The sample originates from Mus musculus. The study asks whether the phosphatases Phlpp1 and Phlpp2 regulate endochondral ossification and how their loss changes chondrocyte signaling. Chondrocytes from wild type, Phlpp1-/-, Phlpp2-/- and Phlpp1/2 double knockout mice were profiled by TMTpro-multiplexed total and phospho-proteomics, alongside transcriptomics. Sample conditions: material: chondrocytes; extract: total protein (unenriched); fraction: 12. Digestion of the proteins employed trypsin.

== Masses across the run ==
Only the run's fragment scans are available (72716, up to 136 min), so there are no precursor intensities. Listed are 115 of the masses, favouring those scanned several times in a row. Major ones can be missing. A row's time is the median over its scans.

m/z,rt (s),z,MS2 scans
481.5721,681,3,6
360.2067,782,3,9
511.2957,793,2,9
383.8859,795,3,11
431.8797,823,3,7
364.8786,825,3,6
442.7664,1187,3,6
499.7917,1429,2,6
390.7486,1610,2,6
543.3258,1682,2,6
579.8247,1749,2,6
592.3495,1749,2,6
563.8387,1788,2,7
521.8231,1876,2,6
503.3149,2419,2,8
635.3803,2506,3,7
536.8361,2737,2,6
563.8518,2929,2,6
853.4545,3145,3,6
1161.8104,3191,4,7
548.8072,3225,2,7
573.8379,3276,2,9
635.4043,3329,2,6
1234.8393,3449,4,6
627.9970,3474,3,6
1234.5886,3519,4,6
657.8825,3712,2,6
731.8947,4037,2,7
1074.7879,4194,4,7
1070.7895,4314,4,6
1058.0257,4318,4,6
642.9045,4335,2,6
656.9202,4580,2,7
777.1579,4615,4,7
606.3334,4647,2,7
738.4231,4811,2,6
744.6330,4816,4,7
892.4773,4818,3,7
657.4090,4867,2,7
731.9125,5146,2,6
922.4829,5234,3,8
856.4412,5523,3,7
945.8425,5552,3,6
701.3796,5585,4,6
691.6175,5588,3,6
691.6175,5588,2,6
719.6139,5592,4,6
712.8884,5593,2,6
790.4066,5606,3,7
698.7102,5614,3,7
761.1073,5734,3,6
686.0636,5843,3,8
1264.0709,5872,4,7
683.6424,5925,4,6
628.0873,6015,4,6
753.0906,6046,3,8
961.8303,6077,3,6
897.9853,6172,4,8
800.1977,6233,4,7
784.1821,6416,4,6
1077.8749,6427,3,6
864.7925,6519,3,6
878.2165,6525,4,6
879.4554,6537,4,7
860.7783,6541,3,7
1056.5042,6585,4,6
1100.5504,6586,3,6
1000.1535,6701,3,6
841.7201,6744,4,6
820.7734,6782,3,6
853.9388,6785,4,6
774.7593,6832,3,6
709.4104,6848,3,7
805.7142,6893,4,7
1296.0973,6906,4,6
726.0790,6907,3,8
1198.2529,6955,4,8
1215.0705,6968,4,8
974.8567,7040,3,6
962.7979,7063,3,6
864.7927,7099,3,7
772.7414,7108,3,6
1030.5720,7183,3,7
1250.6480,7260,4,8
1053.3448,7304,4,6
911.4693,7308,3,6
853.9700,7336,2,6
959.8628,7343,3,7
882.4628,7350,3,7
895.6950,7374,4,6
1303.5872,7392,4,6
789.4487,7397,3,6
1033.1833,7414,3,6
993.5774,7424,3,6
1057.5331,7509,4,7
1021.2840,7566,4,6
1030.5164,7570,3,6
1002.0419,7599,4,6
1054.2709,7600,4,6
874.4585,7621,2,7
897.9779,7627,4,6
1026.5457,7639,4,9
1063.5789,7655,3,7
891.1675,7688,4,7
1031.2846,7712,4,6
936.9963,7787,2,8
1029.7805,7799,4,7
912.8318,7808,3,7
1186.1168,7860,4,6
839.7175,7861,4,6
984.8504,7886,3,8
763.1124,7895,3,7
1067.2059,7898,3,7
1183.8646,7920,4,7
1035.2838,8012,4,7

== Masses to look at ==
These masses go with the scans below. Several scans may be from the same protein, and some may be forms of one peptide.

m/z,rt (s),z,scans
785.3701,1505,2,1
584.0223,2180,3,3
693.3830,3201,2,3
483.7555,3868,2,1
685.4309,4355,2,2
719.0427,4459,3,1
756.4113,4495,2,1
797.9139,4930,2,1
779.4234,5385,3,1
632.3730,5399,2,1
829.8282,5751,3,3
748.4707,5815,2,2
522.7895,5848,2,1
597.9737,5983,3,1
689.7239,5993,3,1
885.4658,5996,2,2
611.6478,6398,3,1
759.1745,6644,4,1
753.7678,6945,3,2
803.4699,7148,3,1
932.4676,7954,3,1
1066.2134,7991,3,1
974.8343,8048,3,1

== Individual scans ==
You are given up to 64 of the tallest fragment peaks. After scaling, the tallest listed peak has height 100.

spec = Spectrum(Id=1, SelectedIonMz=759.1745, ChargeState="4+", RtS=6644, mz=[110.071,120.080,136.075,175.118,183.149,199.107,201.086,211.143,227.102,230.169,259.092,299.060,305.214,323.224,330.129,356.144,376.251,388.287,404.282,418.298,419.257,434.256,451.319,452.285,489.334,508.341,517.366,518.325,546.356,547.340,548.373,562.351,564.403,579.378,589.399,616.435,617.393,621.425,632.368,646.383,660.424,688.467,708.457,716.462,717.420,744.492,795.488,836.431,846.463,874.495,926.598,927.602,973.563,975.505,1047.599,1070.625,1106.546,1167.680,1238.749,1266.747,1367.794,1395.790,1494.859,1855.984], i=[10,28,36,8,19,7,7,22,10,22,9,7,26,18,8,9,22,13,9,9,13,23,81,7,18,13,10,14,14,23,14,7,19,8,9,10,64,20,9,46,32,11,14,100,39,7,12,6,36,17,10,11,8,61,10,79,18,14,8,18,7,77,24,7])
Potential peptides:
- (+304.21)-RLGPGGLDPVEVYESLPEELQK(+304.21) [probable, 90%]
From: Hsp90 co-chaperone Cdc37 (Cdc37, Q61081)
Fragment annotation: {"136.08": "imm. Y", "305.21": "whole tag", "356.14": "int. PEE", "451.32": "y1+", "562.35": "y2-NH3+", "579.38": "y2+", "1047.60": "y6+", "1070.63": "b8+", "1167.68": "b9+", "1238.75": "a10+", "1266.75": "b10+", "1367.79": "a11+", "1395.79": "b11+", "1494.86": "b12+", "1855.98": "b15-H2O+"}

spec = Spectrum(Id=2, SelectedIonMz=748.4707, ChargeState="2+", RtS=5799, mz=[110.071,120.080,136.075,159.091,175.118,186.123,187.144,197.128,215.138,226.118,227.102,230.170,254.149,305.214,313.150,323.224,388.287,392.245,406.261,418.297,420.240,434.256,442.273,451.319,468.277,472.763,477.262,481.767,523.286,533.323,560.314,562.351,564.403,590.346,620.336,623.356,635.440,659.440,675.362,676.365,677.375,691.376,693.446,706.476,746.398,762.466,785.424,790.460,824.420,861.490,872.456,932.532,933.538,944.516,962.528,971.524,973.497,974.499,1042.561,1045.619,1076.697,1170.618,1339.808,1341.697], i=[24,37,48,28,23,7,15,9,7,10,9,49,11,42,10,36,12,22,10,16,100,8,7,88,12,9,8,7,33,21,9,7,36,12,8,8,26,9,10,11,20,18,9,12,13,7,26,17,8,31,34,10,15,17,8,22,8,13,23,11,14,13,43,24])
Potential peptides:
- (+304.21)-SLAP(+15.99)TAAIK(+304.21) [favoured, 65%]
From: Inter-alpha-trypsin inhibitor heavy chain H2 (Itih2, Q61703), if the peptide is right
Fragment annotation: {"305.21": "whole tag", "392.25": "b1+", "451.32": "y1+", "564.40": "y2+", "635.44": "y3+", "706.48": "y4+", "762.47": "a5+", "790.46": "b5+", "861.49": "b6+", "932.53": "b7+", "1045.62": "b8+"}

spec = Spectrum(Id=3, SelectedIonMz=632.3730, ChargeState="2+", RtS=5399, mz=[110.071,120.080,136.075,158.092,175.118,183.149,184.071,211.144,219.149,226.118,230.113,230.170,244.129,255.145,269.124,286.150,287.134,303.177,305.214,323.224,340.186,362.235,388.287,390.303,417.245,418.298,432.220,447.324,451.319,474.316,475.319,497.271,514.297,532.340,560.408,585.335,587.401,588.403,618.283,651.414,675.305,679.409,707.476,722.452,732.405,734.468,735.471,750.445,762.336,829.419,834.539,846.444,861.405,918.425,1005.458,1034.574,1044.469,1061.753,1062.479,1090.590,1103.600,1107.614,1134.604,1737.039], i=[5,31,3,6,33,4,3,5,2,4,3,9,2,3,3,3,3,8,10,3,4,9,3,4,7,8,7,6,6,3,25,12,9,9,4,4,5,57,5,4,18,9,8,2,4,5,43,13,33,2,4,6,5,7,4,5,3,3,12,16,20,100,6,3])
Potential peptides:
- (+304.21)-LNFAPLER [secure, 99%]
From: Nardilysin (Nrdc, Q8BHG1)
Fragment annotation: {"120.08": "imm. F", "158.09": "y1-NH3+", "175.12": "y1+", "286.15": "y2-H2O+", "287.13": "y2-NH3+", "305.21": "whole tag", "340.19": "int. PLE", "390.30": "a1+", "417.25": "y3+", "418.30": "b1+", "497.27": "y4-NH3+", "514.30": "y4+", "532.34": "b2+", "585.34": "y5+", "651.41": "a3+", "679.41": "b3+", "722.45": "a4+", "732.41": "y6+", "750.45": "b4+", "829.42": "y7-NH3+", "846.44": "y7+"}

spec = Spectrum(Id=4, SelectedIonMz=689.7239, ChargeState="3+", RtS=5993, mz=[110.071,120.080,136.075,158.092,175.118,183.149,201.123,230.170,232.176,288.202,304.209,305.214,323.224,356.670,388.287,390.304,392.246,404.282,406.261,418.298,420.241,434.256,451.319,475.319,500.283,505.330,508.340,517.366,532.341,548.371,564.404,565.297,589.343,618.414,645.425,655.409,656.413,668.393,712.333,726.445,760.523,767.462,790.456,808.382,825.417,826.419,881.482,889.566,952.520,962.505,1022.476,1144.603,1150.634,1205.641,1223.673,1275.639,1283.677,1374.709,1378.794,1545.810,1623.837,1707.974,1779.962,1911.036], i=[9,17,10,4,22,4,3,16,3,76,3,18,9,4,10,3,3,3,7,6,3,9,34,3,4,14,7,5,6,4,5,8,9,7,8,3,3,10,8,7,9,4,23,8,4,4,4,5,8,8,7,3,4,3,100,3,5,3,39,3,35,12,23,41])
Potential peptides:
- (+304.21)-TVYVSMIALERPDLR [secure, 99%]
From: 26S proteasome non-ATPase regulatory subunit 6 (Psmd6, Q99JI4)
Fragment annotation: {"136.08": "imm. Y", "158.09": "y1-NH3+", "175.12": "y1+", "288.20": "y2+", "305.21": "whole tag", "406.26": "b1+", "500.28": "y4+", "505.33": "b2+", "668.39": "b3+", "767.46": "b4+", "881.48": "y7-NH3+", "952.52": "y8-NH3+", "1283.68": "y11-NH3+", "1545.81": "y13-NH3+", "1779.96": "b13+"}

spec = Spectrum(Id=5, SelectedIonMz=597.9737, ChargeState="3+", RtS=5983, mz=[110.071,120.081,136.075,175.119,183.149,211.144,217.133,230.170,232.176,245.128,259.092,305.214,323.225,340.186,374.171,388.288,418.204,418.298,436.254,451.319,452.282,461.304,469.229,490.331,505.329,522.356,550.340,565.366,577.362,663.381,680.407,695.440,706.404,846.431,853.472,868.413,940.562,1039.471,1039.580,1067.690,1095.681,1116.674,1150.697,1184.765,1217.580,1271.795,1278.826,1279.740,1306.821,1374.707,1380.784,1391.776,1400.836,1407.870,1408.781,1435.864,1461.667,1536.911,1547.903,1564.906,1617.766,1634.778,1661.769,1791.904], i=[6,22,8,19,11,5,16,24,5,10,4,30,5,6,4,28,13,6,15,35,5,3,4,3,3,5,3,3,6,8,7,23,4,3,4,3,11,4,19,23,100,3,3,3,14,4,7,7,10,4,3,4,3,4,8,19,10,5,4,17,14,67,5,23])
Potential peptides: no confident match

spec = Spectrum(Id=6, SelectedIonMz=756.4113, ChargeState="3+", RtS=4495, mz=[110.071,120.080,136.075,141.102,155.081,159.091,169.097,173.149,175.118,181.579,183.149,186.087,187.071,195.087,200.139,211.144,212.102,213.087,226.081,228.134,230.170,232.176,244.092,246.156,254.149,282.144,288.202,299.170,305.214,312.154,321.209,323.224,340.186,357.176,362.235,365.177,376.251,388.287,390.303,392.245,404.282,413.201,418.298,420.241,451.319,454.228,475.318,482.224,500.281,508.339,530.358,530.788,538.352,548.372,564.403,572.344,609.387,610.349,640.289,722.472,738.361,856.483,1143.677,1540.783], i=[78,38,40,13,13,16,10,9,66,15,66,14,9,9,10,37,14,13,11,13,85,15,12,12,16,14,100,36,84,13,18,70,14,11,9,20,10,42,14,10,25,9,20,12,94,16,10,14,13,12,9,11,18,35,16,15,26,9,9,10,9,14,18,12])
Potential peptides:
- PLENLEEEGLPK(+304.21)NPDLR [probable, 90%]
From: 26S proteasome non-ATPase regulatory subunit 6 (Psmd6, Q99JI4)
Fragment annotation: {"175.12": "y1+", "183.15": "a2+", "211.14": "b2+", "288.20": "y2+", "305.21": "whole tag", "340.19": "b3+", "357.18": "int. LEN", "454.23": "b4+", "500.28": "y4+", "572.34": "y7++", "856.48": "int. PK(+304.21)NPD", "1143.68": "y7+"}

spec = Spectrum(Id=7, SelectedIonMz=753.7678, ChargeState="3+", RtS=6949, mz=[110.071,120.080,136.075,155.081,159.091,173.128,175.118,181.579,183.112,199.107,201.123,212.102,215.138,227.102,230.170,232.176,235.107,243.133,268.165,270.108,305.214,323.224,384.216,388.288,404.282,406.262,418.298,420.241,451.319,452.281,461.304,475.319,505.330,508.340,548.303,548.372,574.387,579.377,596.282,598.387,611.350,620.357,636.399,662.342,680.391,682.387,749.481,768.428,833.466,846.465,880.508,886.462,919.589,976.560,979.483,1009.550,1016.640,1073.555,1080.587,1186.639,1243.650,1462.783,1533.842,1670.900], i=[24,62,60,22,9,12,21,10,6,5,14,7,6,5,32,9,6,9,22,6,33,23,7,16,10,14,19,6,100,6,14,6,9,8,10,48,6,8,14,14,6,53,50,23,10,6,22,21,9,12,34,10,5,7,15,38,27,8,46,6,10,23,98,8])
Potential peptides:
- (+304.21)-TVDFLEAYPGILGQK(+304.21) [secure, 99%]
From: Peroxisomal acyl-coenzyme A oxidase 3 (Acox3, Q9EPL9)
Fragment annotation: {"120.08": "imm. F", "136.08": "imm. Y", "155.08": "int. PG", "215.14": "int. LE-CO", "235.11": "int. AY", "243.13": "int. LE", "268.17": "int. PGI", "305.21": "whole tag", "406.26": "b1+", "451.32": "y1+", "505.33": "b2+", "579.38": "y2+", "620.36": "b3+", "636.40": "y3+", "749.48": "y4+", "880.51": "b5+", "919.59": "y6+", "1009.55": "b6+", "1016.64": "y7+", "1080.59": "b7+", "1243.65": "b8+"}

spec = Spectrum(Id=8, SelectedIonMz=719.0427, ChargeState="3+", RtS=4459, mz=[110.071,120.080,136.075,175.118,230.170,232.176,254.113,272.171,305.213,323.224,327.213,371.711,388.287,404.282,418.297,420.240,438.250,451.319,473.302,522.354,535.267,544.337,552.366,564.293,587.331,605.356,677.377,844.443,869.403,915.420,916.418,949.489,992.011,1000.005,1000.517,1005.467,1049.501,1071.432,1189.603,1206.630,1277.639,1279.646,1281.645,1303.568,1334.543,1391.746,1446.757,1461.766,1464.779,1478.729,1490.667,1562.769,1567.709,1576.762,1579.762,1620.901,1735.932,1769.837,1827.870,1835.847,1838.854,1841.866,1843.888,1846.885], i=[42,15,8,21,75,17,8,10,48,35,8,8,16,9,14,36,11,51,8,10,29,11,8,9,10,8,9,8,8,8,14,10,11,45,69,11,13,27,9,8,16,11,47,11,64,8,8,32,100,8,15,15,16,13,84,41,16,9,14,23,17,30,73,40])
Potential peptides:
- (+304.21)-DGSLASNPYSGDLTK(+304.21) with a sodium ion in place of a proton (+21.982 Da); the site is not settled [uncertain, 40%]
From: Ubiquitin-associated protein 2-like (Ubap2l, Q80X50), if the peptide is right
Fragment annotation: {"136.08": "imm. Y", "305.21": "whole tag", "420.24": "b1+", "451.32": "y1+", "552.37": "y2+", "564.29": "b3+", "677.38": "b4+", "949.49": "b7+", "1189.60": "y8-NH3+", "1206.63": "y8+", "1478.73": "y11+", "1490.67": "b12+"}

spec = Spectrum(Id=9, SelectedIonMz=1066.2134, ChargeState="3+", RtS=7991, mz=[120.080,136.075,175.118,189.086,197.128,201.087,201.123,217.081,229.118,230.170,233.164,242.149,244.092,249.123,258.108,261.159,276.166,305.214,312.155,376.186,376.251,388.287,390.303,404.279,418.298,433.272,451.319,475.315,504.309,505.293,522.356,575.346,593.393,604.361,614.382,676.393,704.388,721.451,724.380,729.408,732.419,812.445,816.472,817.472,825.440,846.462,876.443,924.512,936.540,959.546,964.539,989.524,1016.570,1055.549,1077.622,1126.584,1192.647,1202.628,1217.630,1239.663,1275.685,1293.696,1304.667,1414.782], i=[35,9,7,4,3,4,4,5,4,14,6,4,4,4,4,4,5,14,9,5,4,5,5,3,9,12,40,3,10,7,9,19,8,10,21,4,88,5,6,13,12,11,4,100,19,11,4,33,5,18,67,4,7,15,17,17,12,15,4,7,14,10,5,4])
Potential peptides:
- (+304.21)-QAAELFLDTVSTFTSYELM(+15.99)DYK(+304.21) [secure, 99%]
From: 26S proteasome non-ATPase regulatory subunit 6 (Psmd6, Q99JI4)
Fragment annotation: {"120.08": "imm. F", "136.08": "imm. Y", "189.09": "int. ST", "201.09": "int. AE", "201.12": "int. TV", "217.08": "int. DT", "229.12": "int. LD", "233.16": "int. LF-CO", "249.12": "int. TF", "261.16": "int. LF", "305.21": "whole tag", "376.19": "int. FLD", "433.27": "b1+", "451.32": "y1+", "504.31": "b2+", "575.35": "b3+", "614.38": "y2+", "676.39": "a4+", "704.39": "b4+", "729.41": "y3+", "812.45": "y4-CH4SO+", "817.47": "b5+", "876.44": "y4+", "936.54": "a6+", "964.54": "b6+", "989.52": "y5+", "1077.62": "b7+", "1192.65": "b8+", "1217.63": "y7-CH4SO+", "1275.69": "b9-H2O+", "1293.70": "b9+", "1304.67": "y8-CH4SO+"}

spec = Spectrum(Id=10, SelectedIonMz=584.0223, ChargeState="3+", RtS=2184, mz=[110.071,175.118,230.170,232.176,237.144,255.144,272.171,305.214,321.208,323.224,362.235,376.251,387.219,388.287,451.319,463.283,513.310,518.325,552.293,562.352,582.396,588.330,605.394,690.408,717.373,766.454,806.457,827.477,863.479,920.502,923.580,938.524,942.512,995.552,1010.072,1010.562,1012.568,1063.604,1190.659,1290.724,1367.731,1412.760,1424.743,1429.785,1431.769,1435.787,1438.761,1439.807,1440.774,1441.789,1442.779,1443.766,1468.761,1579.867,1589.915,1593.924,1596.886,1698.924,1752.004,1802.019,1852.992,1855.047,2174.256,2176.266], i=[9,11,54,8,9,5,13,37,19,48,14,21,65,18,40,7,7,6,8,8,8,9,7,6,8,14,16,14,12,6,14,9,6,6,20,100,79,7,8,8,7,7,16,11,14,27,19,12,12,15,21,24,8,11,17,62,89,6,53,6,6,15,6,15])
Potential peptides:
- (+304.21)-K(+304.21)ADSSTTK(+304.21) [probable, 90%]
From: Protein DEK (Dek, Q7TNV0)
Fragment annotation: {"305.21": "whole tag", "451.32": "y1+", "827.48": "y5+", "923.58": "b3+", "942.51": "y6+", "995.55": "y7-H2O+"}
Another precursor seems to contribute: (+304.21)-GTVQTEEK(+304.21)PR/3 at m/z 585.01, with y1+ 175.12, y2+ 272.17, b2+ 463.28, b3+ 562.35, b4+ 690.41, b6+ 920.50, y6+ 1063.60

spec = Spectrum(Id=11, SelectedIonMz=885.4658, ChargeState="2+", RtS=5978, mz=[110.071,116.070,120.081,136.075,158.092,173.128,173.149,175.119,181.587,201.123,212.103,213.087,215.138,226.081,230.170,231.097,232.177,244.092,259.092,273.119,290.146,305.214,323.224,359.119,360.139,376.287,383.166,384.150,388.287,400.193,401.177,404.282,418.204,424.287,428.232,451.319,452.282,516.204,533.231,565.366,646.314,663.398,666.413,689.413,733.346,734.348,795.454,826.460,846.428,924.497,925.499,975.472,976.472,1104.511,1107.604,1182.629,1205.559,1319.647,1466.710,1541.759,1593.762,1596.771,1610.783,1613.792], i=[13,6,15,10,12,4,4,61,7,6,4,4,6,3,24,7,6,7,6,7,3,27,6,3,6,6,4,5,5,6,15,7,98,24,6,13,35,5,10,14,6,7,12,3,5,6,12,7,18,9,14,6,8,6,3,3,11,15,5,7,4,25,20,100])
Potential peptides:
- (+304.21)-FLTEELSLDQDR [secure, 99%]
From: D-dopachrome decarboxylase (Ddt, O35215)
Fragment annotation: {"120.08": "imm. F", "158.09": "y1-NH3+", "173.13": "int. LS-CO", "175.12": "y1+", "201.12": "int. LS", "213.09": "int. TE-H2O", "215.14": "int. LT", "231.10": "int. TE", "244.09": "int. DQ", "259.09": "int. EE", "273.12": "y2-NH3+", "290.15": "y2+", "305.21": "whole tag", "359.12": "int. DQD", "360.14": "int. TEE", "400.19": "y3-H2O+", "401.18": "y3-NH3+", "418.20": "y3+", "424.29": "a1+", "452.28": "b1+", "516.20": "y4-NH3+", "533.23": "y4+", "565.37": "b2+", "646.31": "y5+", "666.41": "b3+", "733.35": "y6+", "795.45": "b4+", "846.43": "y7+", "924.50": "b5+", "975.47": "y8+", "1104.51": "y9+", "1205.56": "y10+"}

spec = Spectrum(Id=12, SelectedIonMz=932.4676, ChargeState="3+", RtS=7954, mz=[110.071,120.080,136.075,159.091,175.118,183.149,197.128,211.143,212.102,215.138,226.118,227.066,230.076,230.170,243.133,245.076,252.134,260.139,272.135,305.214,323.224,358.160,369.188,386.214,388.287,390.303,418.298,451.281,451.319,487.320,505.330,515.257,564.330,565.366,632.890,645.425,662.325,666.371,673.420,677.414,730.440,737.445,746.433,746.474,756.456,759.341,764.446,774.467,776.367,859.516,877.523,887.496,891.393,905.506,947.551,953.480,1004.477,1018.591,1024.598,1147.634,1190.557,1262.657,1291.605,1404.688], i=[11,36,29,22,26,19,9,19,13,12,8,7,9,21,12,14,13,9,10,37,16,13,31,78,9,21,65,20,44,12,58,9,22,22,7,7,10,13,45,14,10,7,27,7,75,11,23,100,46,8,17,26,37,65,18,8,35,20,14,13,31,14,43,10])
Potential peptides:
- (+304.21)-ISPATMLEDEITWLDNFEPNR [secure, 99%]
From: Ubiquitin carboxyl-terminal hydrolase 24 (Usp24, B1AY13)
Fragment annotation: {"120.08": "imm. F", "159.09": "imm. W", "175.12": "y1+", "197.13": "int. IT-H2O", "212.10": "int. PN", "215.14": "int. IT", "227.07": "int. ED-H2O", "230.08": "int. DN", "243.13": "int. LE", "245.08": "int. ED", "272.14": "y2-NH3+", "305.21": "whole tag", "358.16": "int. LED", "369.19": "y3-NH3+", "386.21": "y3+", "390.30": "a1+", "418.30": "b1+", "487.32": "b2-H2O+", "505.33": "b2+", "515.26": "y4+", "645.43": "a4+", "662.33": "y5+", "673.42": "b4+", "746.47": "a5+", "756.46": "b5-H2O+", "759.34": "y6-NH3+", "774.47": "b5+", "776.37": "y6+", "887.50": "b6-H2O+", "891.39": "y7+", "905.51": "b6+", "1004.48": "y8+", "1018.59": "b7+", "1147.63": "b8+", "1190.56": "y9+", "1262.66": "b9+", "1291.61": "y10+", "1404.69": "y11+"}

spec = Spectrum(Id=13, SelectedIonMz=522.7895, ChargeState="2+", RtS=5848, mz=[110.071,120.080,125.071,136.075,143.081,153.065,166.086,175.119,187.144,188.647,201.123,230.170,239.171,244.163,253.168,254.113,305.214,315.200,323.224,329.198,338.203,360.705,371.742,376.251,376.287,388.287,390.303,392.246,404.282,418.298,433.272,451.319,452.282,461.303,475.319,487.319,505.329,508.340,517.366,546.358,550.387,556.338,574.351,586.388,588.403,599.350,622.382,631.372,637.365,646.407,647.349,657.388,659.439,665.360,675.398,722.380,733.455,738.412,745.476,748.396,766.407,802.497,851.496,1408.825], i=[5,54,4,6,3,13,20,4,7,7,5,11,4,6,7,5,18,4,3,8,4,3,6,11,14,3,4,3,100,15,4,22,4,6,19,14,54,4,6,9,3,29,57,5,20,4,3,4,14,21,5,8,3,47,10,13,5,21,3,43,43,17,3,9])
Potential peptides: no reliable match

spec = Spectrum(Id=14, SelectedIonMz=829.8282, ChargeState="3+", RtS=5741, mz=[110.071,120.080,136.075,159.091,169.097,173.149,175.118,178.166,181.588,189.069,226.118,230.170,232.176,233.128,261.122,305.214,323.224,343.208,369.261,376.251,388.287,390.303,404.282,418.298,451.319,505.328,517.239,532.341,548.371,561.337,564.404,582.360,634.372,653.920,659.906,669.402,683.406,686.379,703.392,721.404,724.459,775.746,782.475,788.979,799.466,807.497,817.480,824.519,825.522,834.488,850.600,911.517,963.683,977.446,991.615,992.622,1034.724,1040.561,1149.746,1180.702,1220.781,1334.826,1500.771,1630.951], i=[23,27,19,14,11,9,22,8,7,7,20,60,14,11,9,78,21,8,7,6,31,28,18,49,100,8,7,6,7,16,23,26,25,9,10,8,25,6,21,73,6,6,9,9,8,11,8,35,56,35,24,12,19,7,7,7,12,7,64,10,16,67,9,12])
Potential peptides:
- (+304.21)-K(+304.21)LLADANLEEVTMK(+304.21) [secure, 99%]
From: Protein DEK (Dek, Q7TNV0)
Fragment annotation: {"305.21": "whole tag", "369.26": "b1++", "451.32": "y1+", "582.36": "y2+", "683.41": "y3+", "724.46": "b8++", "782.48": "y4+", "788.98": "b9++", "850.60": "b2+", "911.52": "y5+", "963.68": "b3+", "1034.72": "b4+", "1040.56": "y6+", "1149.75": "b5+", "1220.78": "b6+", "1334.83": "b7+"}

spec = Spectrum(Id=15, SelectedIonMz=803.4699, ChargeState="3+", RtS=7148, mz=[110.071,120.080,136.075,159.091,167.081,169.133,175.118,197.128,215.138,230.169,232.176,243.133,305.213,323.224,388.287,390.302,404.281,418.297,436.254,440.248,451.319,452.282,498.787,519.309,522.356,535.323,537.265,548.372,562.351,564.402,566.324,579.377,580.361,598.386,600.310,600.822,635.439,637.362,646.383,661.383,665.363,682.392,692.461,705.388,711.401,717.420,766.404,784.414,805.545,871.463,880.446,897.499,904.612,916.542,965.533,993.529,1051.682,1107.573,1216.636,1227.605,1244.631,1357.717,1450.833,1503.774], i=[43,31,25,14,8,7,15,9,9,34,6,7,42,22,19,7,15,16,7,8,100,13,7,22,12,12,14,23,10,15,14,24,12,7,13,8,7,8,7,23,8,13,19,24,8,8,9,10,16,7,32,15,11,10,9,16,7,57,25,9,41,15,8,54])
Potential peptides:
- (+304.21)-FNADQLNHLFVLIQK(+304.21) [secure, 99%]
From: Ubiquitin carboxyl-terminal hydrolase 24 (Usp24, B1AY13)
Fragment annotation: {"110.07": "imm. H", "120.08": "imm. F", "305.21": "whole tag", "451.32": "y1+", "452.28": "b1+", "562.35": "y2-NH3+", "566.32": "b2+", "579.38": "y2+", "637.36": "b3+", "692.46": "y3+", "805.55": "y4+", "880.45": "b5+", "904.61": "y5+", "965.53": "a6+", "993.53": "b6+", "1051.68": "y6+", "1107.57": "b7+", "1216.64": "a8+", "1227.61": "b8-NH3+", "1244.63": "b8+", "1357.72": "b9+"}

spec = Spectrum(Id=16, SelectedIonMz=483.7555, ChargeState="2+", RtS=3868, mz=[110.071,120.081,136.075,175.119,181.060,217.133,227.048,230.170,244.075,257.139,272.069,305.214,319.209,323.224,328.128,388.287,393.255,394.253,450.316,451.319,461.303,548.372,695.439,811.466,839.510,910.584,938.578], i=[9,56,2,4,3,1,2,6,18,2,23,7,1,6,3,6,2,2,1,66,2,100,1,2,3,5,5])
Potential peptides: no confident match

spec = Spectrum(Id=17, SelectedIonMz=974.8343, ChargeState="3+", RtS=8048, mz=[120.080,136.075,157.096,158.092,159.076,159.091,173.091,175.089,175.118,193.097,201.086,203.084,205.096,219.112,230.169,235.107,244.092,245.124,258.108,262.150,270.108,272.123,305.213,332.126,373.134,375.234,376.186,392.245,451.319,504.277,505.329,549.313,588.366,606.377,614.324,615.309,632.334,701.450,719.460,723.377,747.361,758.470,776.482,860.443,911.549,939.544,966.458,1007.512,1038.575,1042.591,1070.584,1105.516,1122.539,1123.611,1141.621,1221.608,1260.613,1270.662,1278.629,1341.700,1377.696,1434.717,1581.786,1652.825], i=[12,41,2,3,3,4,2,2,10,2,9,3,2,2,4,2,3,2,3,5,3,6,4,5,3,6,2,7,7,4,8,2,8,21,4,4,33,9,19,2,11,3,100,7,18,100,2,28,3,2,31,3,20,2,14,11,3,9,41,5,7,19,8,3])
Potential peptides:
- (+304.21)-SLTLGYMAEAFGVGVDFIDQELSR [secure, 99%]
From: 26S proteasome non-ATPase regulatory subunit 6 (Psmd6, Q99JI4)
Fragment annotation: {"120.08": "imm. F", "136.08": "imm. Y", "157.10": "int. GV", "158.09": "y1-NH3+", "173.09": "int. AE-CO", "175.09": "int. MA-CO", "175.12": "y1+", "201.09": "int. AE", "203.08": "int. MA", "205.10": "int. FG", "219.11": "int. AF", "244.09": "int. DQ", "245.12": "y2-NH3+", "258.11": "int. QE", "262.15": "y2+", "272.12": "int. AEA", "305.21": "whole tag", "332.13": "int. MAE", "373.13": "int. DQE", "375.23": "y3+", "376.19": "int. DFI", "392.25": "b1+", "504.28": "y4+", "505.33": "b2+", "588.37": "b3-H2O+", "606.38": "b3+", "614.32": "y5-H2O+", "615.31": "y5-NH3+", "632.33": "y5+", "701.45": "b4-H2O+", "719.46": "b4+", "747.36": "y6+", "758.47": "b5-H2O+", "776.48": "b5+", "860.44": "y7+", "911.55": "a6+", "939.54": "b6+", "1007.51": "y8+", "1042.59": "a7+", "1070.58": "b7+", "1105.52": "y9-NH3+", "1122.54": "y9+", "1123.61": "b8-H2O+", "1141.62": "b8+", "1221.61": "y10+", "1260.61": "y11-H2O+", "1270.66": "b9+", "1278.63": "y11+", "1341.70": "b10+", "1377.70": "y12+", "1434.72": "y13+", "1581.79": "y14+", "1652.83": "y15+"}

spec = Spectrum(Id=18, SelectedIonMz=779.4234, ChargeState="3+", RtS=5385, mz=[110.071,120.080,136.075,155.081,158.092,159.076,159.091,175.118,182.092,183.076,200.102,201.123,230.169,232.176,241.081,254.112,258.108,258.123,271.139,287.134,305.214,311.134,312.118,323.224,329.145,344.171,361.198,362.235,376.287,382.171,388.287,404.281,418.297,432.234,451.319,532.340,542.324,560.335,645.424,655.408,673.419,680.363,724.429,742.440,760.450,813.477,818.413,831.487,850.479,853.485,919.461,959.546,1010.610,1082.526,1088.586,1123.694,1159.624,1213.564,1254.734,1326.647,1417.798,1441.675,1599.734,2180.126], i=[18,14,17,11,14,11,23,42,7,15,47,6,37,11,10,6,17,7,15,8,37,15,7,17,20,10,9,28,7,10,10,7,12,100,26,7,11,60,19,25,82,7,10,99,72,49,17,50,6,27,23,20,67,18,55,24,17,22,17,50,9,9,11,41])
Potential peptides: not identified

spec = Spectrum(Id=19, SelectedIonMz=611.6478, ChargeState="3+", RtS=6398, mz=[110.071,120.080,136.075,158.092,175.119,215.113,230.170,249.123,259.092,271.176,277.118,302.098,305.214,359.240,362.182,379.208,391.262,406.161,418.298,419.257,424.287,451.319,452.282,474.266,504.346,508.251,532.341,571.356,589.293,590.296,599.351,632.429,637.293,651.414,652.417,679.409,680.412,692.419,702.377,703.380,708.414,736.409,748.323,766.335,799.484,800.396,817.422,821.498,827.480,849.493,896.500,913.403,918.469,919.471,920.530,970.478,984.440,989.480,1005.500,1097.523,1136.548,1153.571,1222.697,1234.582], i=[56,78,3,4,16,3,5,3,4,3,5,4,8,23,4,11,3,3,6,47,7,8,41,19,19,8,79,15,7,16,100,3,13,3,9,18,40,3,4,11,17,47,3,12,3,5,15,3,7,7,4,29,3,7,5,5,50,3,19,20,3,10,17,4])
Potential peptides:
- (+304.21)-FFHLAFEEEFGR [secure, 99%]
From: Eukaryotic translation initiation factor 3 subunit I (Eif3i, Q9QZD9)
Fragment annotation: {"110.07": "imm. H", "120.08": "imm. F", "158.09": "y1-NH3+", "175.12": "y1+", "215.11": "y2-NH3+", "249.12": "int. FE-CO", "259.09": "int. EE", "277.12": "int. FE", "305.21": "whole tag", "362.18": "y3-NH3+", "379.21": "y3+", "406.16": "int. FEE", "424.29": "a1+", "452.28": "b1+", "508.25": "y4+", "571.36": "a2+", "599.35": "b2+", "637.29": "y5+", "708.41": "a3+", "736.41": "b3+", "748.32": "y6-H2O+", "766.34": "y6+", "821.50": "a4+", "849.49": "b4+", "913.40": "y7+", "920.53": "b5+", "984.44": "y8+", "1097.52": "y9+", "1234.58": "y10+"}

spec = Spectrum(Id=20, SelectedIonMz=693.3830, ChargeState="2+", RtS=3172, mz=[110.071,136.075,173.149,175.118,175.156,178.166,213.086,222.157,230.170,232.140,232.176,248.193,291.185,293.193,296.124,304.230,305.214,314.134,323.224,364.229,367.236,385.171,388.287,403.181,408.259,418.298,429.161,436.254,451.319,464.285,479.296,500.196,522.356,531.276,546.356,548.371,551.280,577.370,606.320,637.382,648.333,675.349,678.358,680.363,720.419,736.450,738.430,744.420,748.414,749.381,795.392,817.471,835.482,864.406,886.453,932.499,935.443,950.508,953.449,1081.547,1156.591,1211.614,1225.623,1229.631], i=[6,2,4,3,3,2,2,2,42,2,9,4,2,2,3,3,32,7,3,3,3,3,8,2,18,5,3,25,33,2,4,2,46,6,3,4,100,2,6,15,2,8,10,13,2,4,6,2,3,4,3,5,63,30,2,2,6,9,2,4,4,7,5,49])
Potential peptides:
- (+304.21)-MDPTDAK(+304.21) [secure, 99%]
From: Hsp90 co-chaperone Cdc37 (Cdc37, Q61081)
Fragment annotation: {"213.09": "int. DP", "296.12": "int. DPT-H2O", "305.21": "whole tag", "314.13": "int. DPT", "385.17": "int. PTDA", "408.26": "a1+", "429.16": "int. DPTD", "436.25": "b1+", "451.32": "y1+", "522.36": "y2+", "551.28": "b2+", "637.38": "y3+", "648.33": "b3+", "720.42": "y4-H2O+", "738.43": "y4+", "749.38": "b4+", "817.47": "y5-H2O+", "835.48": "y5+", "864.41": "b5+", "932.50": "y6-H2O+", "935.44": "b6+", "950.51": "y6+"}

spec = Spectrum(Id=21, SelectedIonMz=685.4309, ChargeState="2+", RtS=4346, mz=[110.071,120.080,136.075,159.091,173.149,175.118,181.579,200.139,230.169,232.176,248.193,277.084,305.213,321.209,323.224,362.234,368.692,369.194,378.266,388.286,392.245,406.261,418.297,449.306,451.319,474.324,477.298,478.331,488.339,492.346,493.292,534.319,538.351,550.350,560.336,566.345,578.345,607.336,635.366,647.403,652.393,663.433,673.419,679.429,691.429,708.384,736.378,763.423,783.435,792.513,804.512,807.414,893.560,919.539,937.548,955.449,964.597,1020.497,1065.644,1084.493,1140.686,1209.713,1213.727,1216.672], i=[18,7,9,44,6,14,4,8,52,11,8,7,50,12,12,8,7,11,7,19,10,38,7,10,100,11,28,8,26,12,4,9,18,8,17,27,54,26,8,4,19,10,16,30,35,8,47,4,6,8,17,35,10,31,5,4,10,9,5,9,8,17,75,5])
Potential peptides:
- (+304.21)-TATILDK(+304.21) [secure, 99%]
From: D-dopachrome decarboxylase (Ddt, O35215) (or a close relative)
Fragment annotation: {"305.21": "whole tag", "378.27": "a1+", "406.26": "b1+", "449.31": "a2+", "451.32": "y1+", "477.30": "b2+", "550.35": "a3+", "560.34": "b3-H2O+", "566.35": "y2+", "578.35": "b3+", "663.43": "a4+", "673.42": "b4-H2O+", "679.43": "y3+", "691.43": "b4+", "792.51": "y4+", "804.51": "b5+", "893.56": "y5+", "919.54": "b6+", "964.60": "y6+"}
Another precursor seems to contribute: (+304.21)-STNEAM(+15.99)EWMNSK(+304.21)/3 at m/z 684.67, with b2+ 493.29, y2+ 538.35, b3+ 607.34, y3+ 652.39, b4+ 736.38, y4+ 783.44, b5+ 807.41

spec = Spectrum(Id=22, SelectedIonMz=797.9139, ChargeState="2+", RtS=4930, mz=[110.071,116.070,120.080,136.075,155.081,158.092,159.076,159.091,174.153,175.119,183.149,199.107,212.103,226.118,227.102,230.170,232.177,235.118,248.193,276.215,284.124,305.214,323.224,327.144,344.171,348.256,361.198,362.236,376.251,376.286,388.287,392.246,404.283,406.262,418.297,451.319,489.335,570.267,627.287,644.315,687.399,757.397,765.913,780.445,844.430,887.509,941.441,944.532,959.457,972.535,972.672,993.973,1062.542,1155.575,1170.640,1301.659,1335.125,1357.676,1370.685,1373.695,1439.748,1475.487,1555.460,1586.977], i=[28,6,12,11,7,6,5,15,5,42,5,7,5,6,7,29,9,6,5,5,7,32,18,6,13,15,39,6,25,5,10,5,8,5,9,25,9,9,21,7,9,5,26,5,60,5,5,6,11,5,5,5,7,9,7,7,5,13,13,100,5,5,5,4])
Potential peptides:
- (+304.21)-ALM(+15.99)DSLGPEWR [secure, 99%]
From: Mitochondrial import receptor subunit TOM34 (Tomm34, Q9CYG7)
Fragment annotation: {"158.09": "y1-NH3+", "159.09": "imm. W", "175.12": "y1+", "284.12": "int. GPE", "305.21": "whole tag", "344.17": "y2-NH3+", "348.26": "a1+", "361.20": "y2+", "376.25": "b1+", "489.34": "b2+", "570.27": "y4-NH3+", "627.29": "y5-NH3+", "644.32": "y5+", "687.40": "b4-CH4SO+", "757.40": "y6+", "765.91": "prec-CH4SO++", "844.43": "y7+", "887.51": "b6-CH4SO+", "941.44": "y8-H2O+", "944.53": "b7-CH4SO+", "959.46": "y8+", "1155.58": "y10-CH4SO+"}

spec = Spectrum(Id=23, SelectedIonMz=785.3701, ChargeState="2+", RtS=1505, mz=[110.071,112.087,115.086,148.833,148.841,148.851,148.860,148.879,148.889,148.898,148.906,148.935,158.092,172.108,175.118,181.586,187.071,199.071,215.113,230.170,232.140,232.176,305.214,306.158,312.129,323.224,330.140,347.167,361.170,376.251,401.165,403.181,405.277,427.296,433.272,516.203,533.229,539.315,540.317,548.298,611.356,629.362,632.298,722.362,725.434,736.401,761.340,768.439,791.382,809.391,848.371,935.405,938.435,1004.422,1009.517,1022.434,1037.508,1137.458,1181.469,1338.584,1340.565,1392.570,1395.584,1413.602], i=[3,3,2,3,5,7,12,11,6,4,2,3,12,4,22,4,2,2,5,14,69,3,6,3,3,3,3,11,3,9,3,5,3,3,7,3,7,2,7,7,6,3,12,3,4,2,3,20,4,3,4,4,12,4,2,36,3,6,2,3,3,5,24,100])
Potential peptides:
- (+304.21)-QDSSSEVGEN(+0.98)GR [secure, 99%]
From: Ubiquitin carboxyl-terminal hydrolase 24 (Usp24, B1AY13)
Fragment annotation: {"112.09": "imm. R-NH3", "158.09": "y1-NH3+", "175.12": "y1+", "187.07": "int. GE", "215.11": "y2-NH3+", "232.14": "y2+", "305.21": "whole tag", "330.14": "y3-NH3+", "347.17": "y3+", "401.17": "int. VGEN(+0.98)", "403.18": "int. SSEV", "405.28": "a1+", "433.27": "b1+", "516.20": "y5-NH3+", "533.23": "y5+", "548.30": "b2+", "632.30": "y6+", "722.36": "b4+", "761.34": "y7+", "791.38": "b5-H2O+", "809.39": "b5+", "848.37": "y8+", "935.41": "y9+", "938.44": "b6+", "1004.42": "y10-H2O+", "1022.43": "y10+", "1037.51": "b7+", "1137.46": "y11+", "1338.58": "b10+"}

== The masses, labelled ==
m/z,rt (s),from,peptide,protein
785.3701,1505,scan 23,(+304.21)-QDSSSEVGEN(+0.98)GR,Usp24
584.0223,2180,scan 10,(+304.21)-K(+304.21)ADSSTTK(+304.21),Dek
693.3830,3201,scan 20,(+304.21)-MDPTDAK(+304.21),Cdc37
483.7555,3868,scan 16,unassigned,-
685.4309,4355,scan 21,(+304.21)-TATILDK(+304.21),Ddt (or a close relative)
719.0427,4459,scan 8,(+304.21)-DGSLASNPYSGDLTK(+304.21) with a sodium ion in place of a proton (+21.982 Da) (unlocalised) (only a guess),"Ubap2l, if the peptide is right"
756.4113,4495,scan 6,PLENLEEEGLPK(+304.21)NPDLR,Psmd6
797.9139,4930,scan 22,(+304.21)-ALM(+15.99)DSLGPEWR,Tomm34
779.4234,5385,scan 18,unassigned,-
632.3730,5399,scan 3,(+304.21)-LNFAPLER,Nrdc
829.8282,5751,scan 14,(+304.21)-K(+304.21)LLADANLEEVTMK(+304.21),Dek
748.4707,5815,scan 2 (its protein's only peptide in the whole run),(+304.21)-SLAP(+15.99)TAAIK(+304.21) (uncertain),"Itih2, if the peptide is right (rests on one peptide)"
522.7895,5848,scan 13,unassigned,-
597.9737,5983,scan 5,unassigned,-
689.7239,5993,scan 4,(+304.21)-TVYVSMIALERPDLR,Psmd6
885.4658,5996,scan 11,(+304.21)-FLTEELSLDQDR,Ddt
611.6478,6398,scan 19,(+304.21)-FFHLAFEEEFGR,Eif3i
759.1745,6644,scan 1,(+304.21)-RLGPGGLDPVEVYESLPEELQK(+304.21),Cdc37
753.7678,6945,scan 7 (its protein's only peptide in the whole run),(+304.21)-TVDFLEAYPGILGQK(+304.21),Acox3 (rests on one peptide)
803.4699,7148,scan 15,(+304.21)-FNADQLNHLFVLIQK(+304.21),Usp24
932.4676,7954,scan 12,(+304.21)-ISPATMLEDEITWLDNFEPNR,Usp24
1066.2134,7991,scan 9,(+304.21)-QAAELFLDTVSTFTSYELM(+15.99)DYK(+304.21),Psmd6
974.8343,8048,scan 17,(+304.21)-SLTLGYMAEAFGVGVDFIDQELSR,Psmd6

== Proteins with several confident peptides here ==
- Scans 1 and 20: 2 peptides of Hsp90 co-chaperone Cdc37 (Cdc37, Q61081). These scans cover residues 287-308 and 325-331 of its 379 residues.
- Scans 4, 6, 9 and 17: 4 peptides of 26S proteasome non-ATPase regulatory subunit 6 (Psmd6, Q99JI4). These scans cover residues 2-18, 196-217, 223-237 and 313-336 of its 389 residues.
- Scans 10 and 14: 2 peptides of Protein DEK (Dek, Q7TNV0). These scans cover residues 289-296 and 336-349 of its 380 residues.
- Scans 11 and 21: 2 peptides of D-dopachrome decarboxylase (Ddt, O35215). These scans cover residues 27-33 and 84-95 of its 118 residues. 1 of the peptides could also come from a close relative.
- Scans 12, 15 and 23: 3 peptides of Ubiquitin carboxyl-terminal hydrolase 24 (Usp24, B1AY13). These scans cover residues 501-515, 1529-1549 and 1920-1931 of its 2617 residues.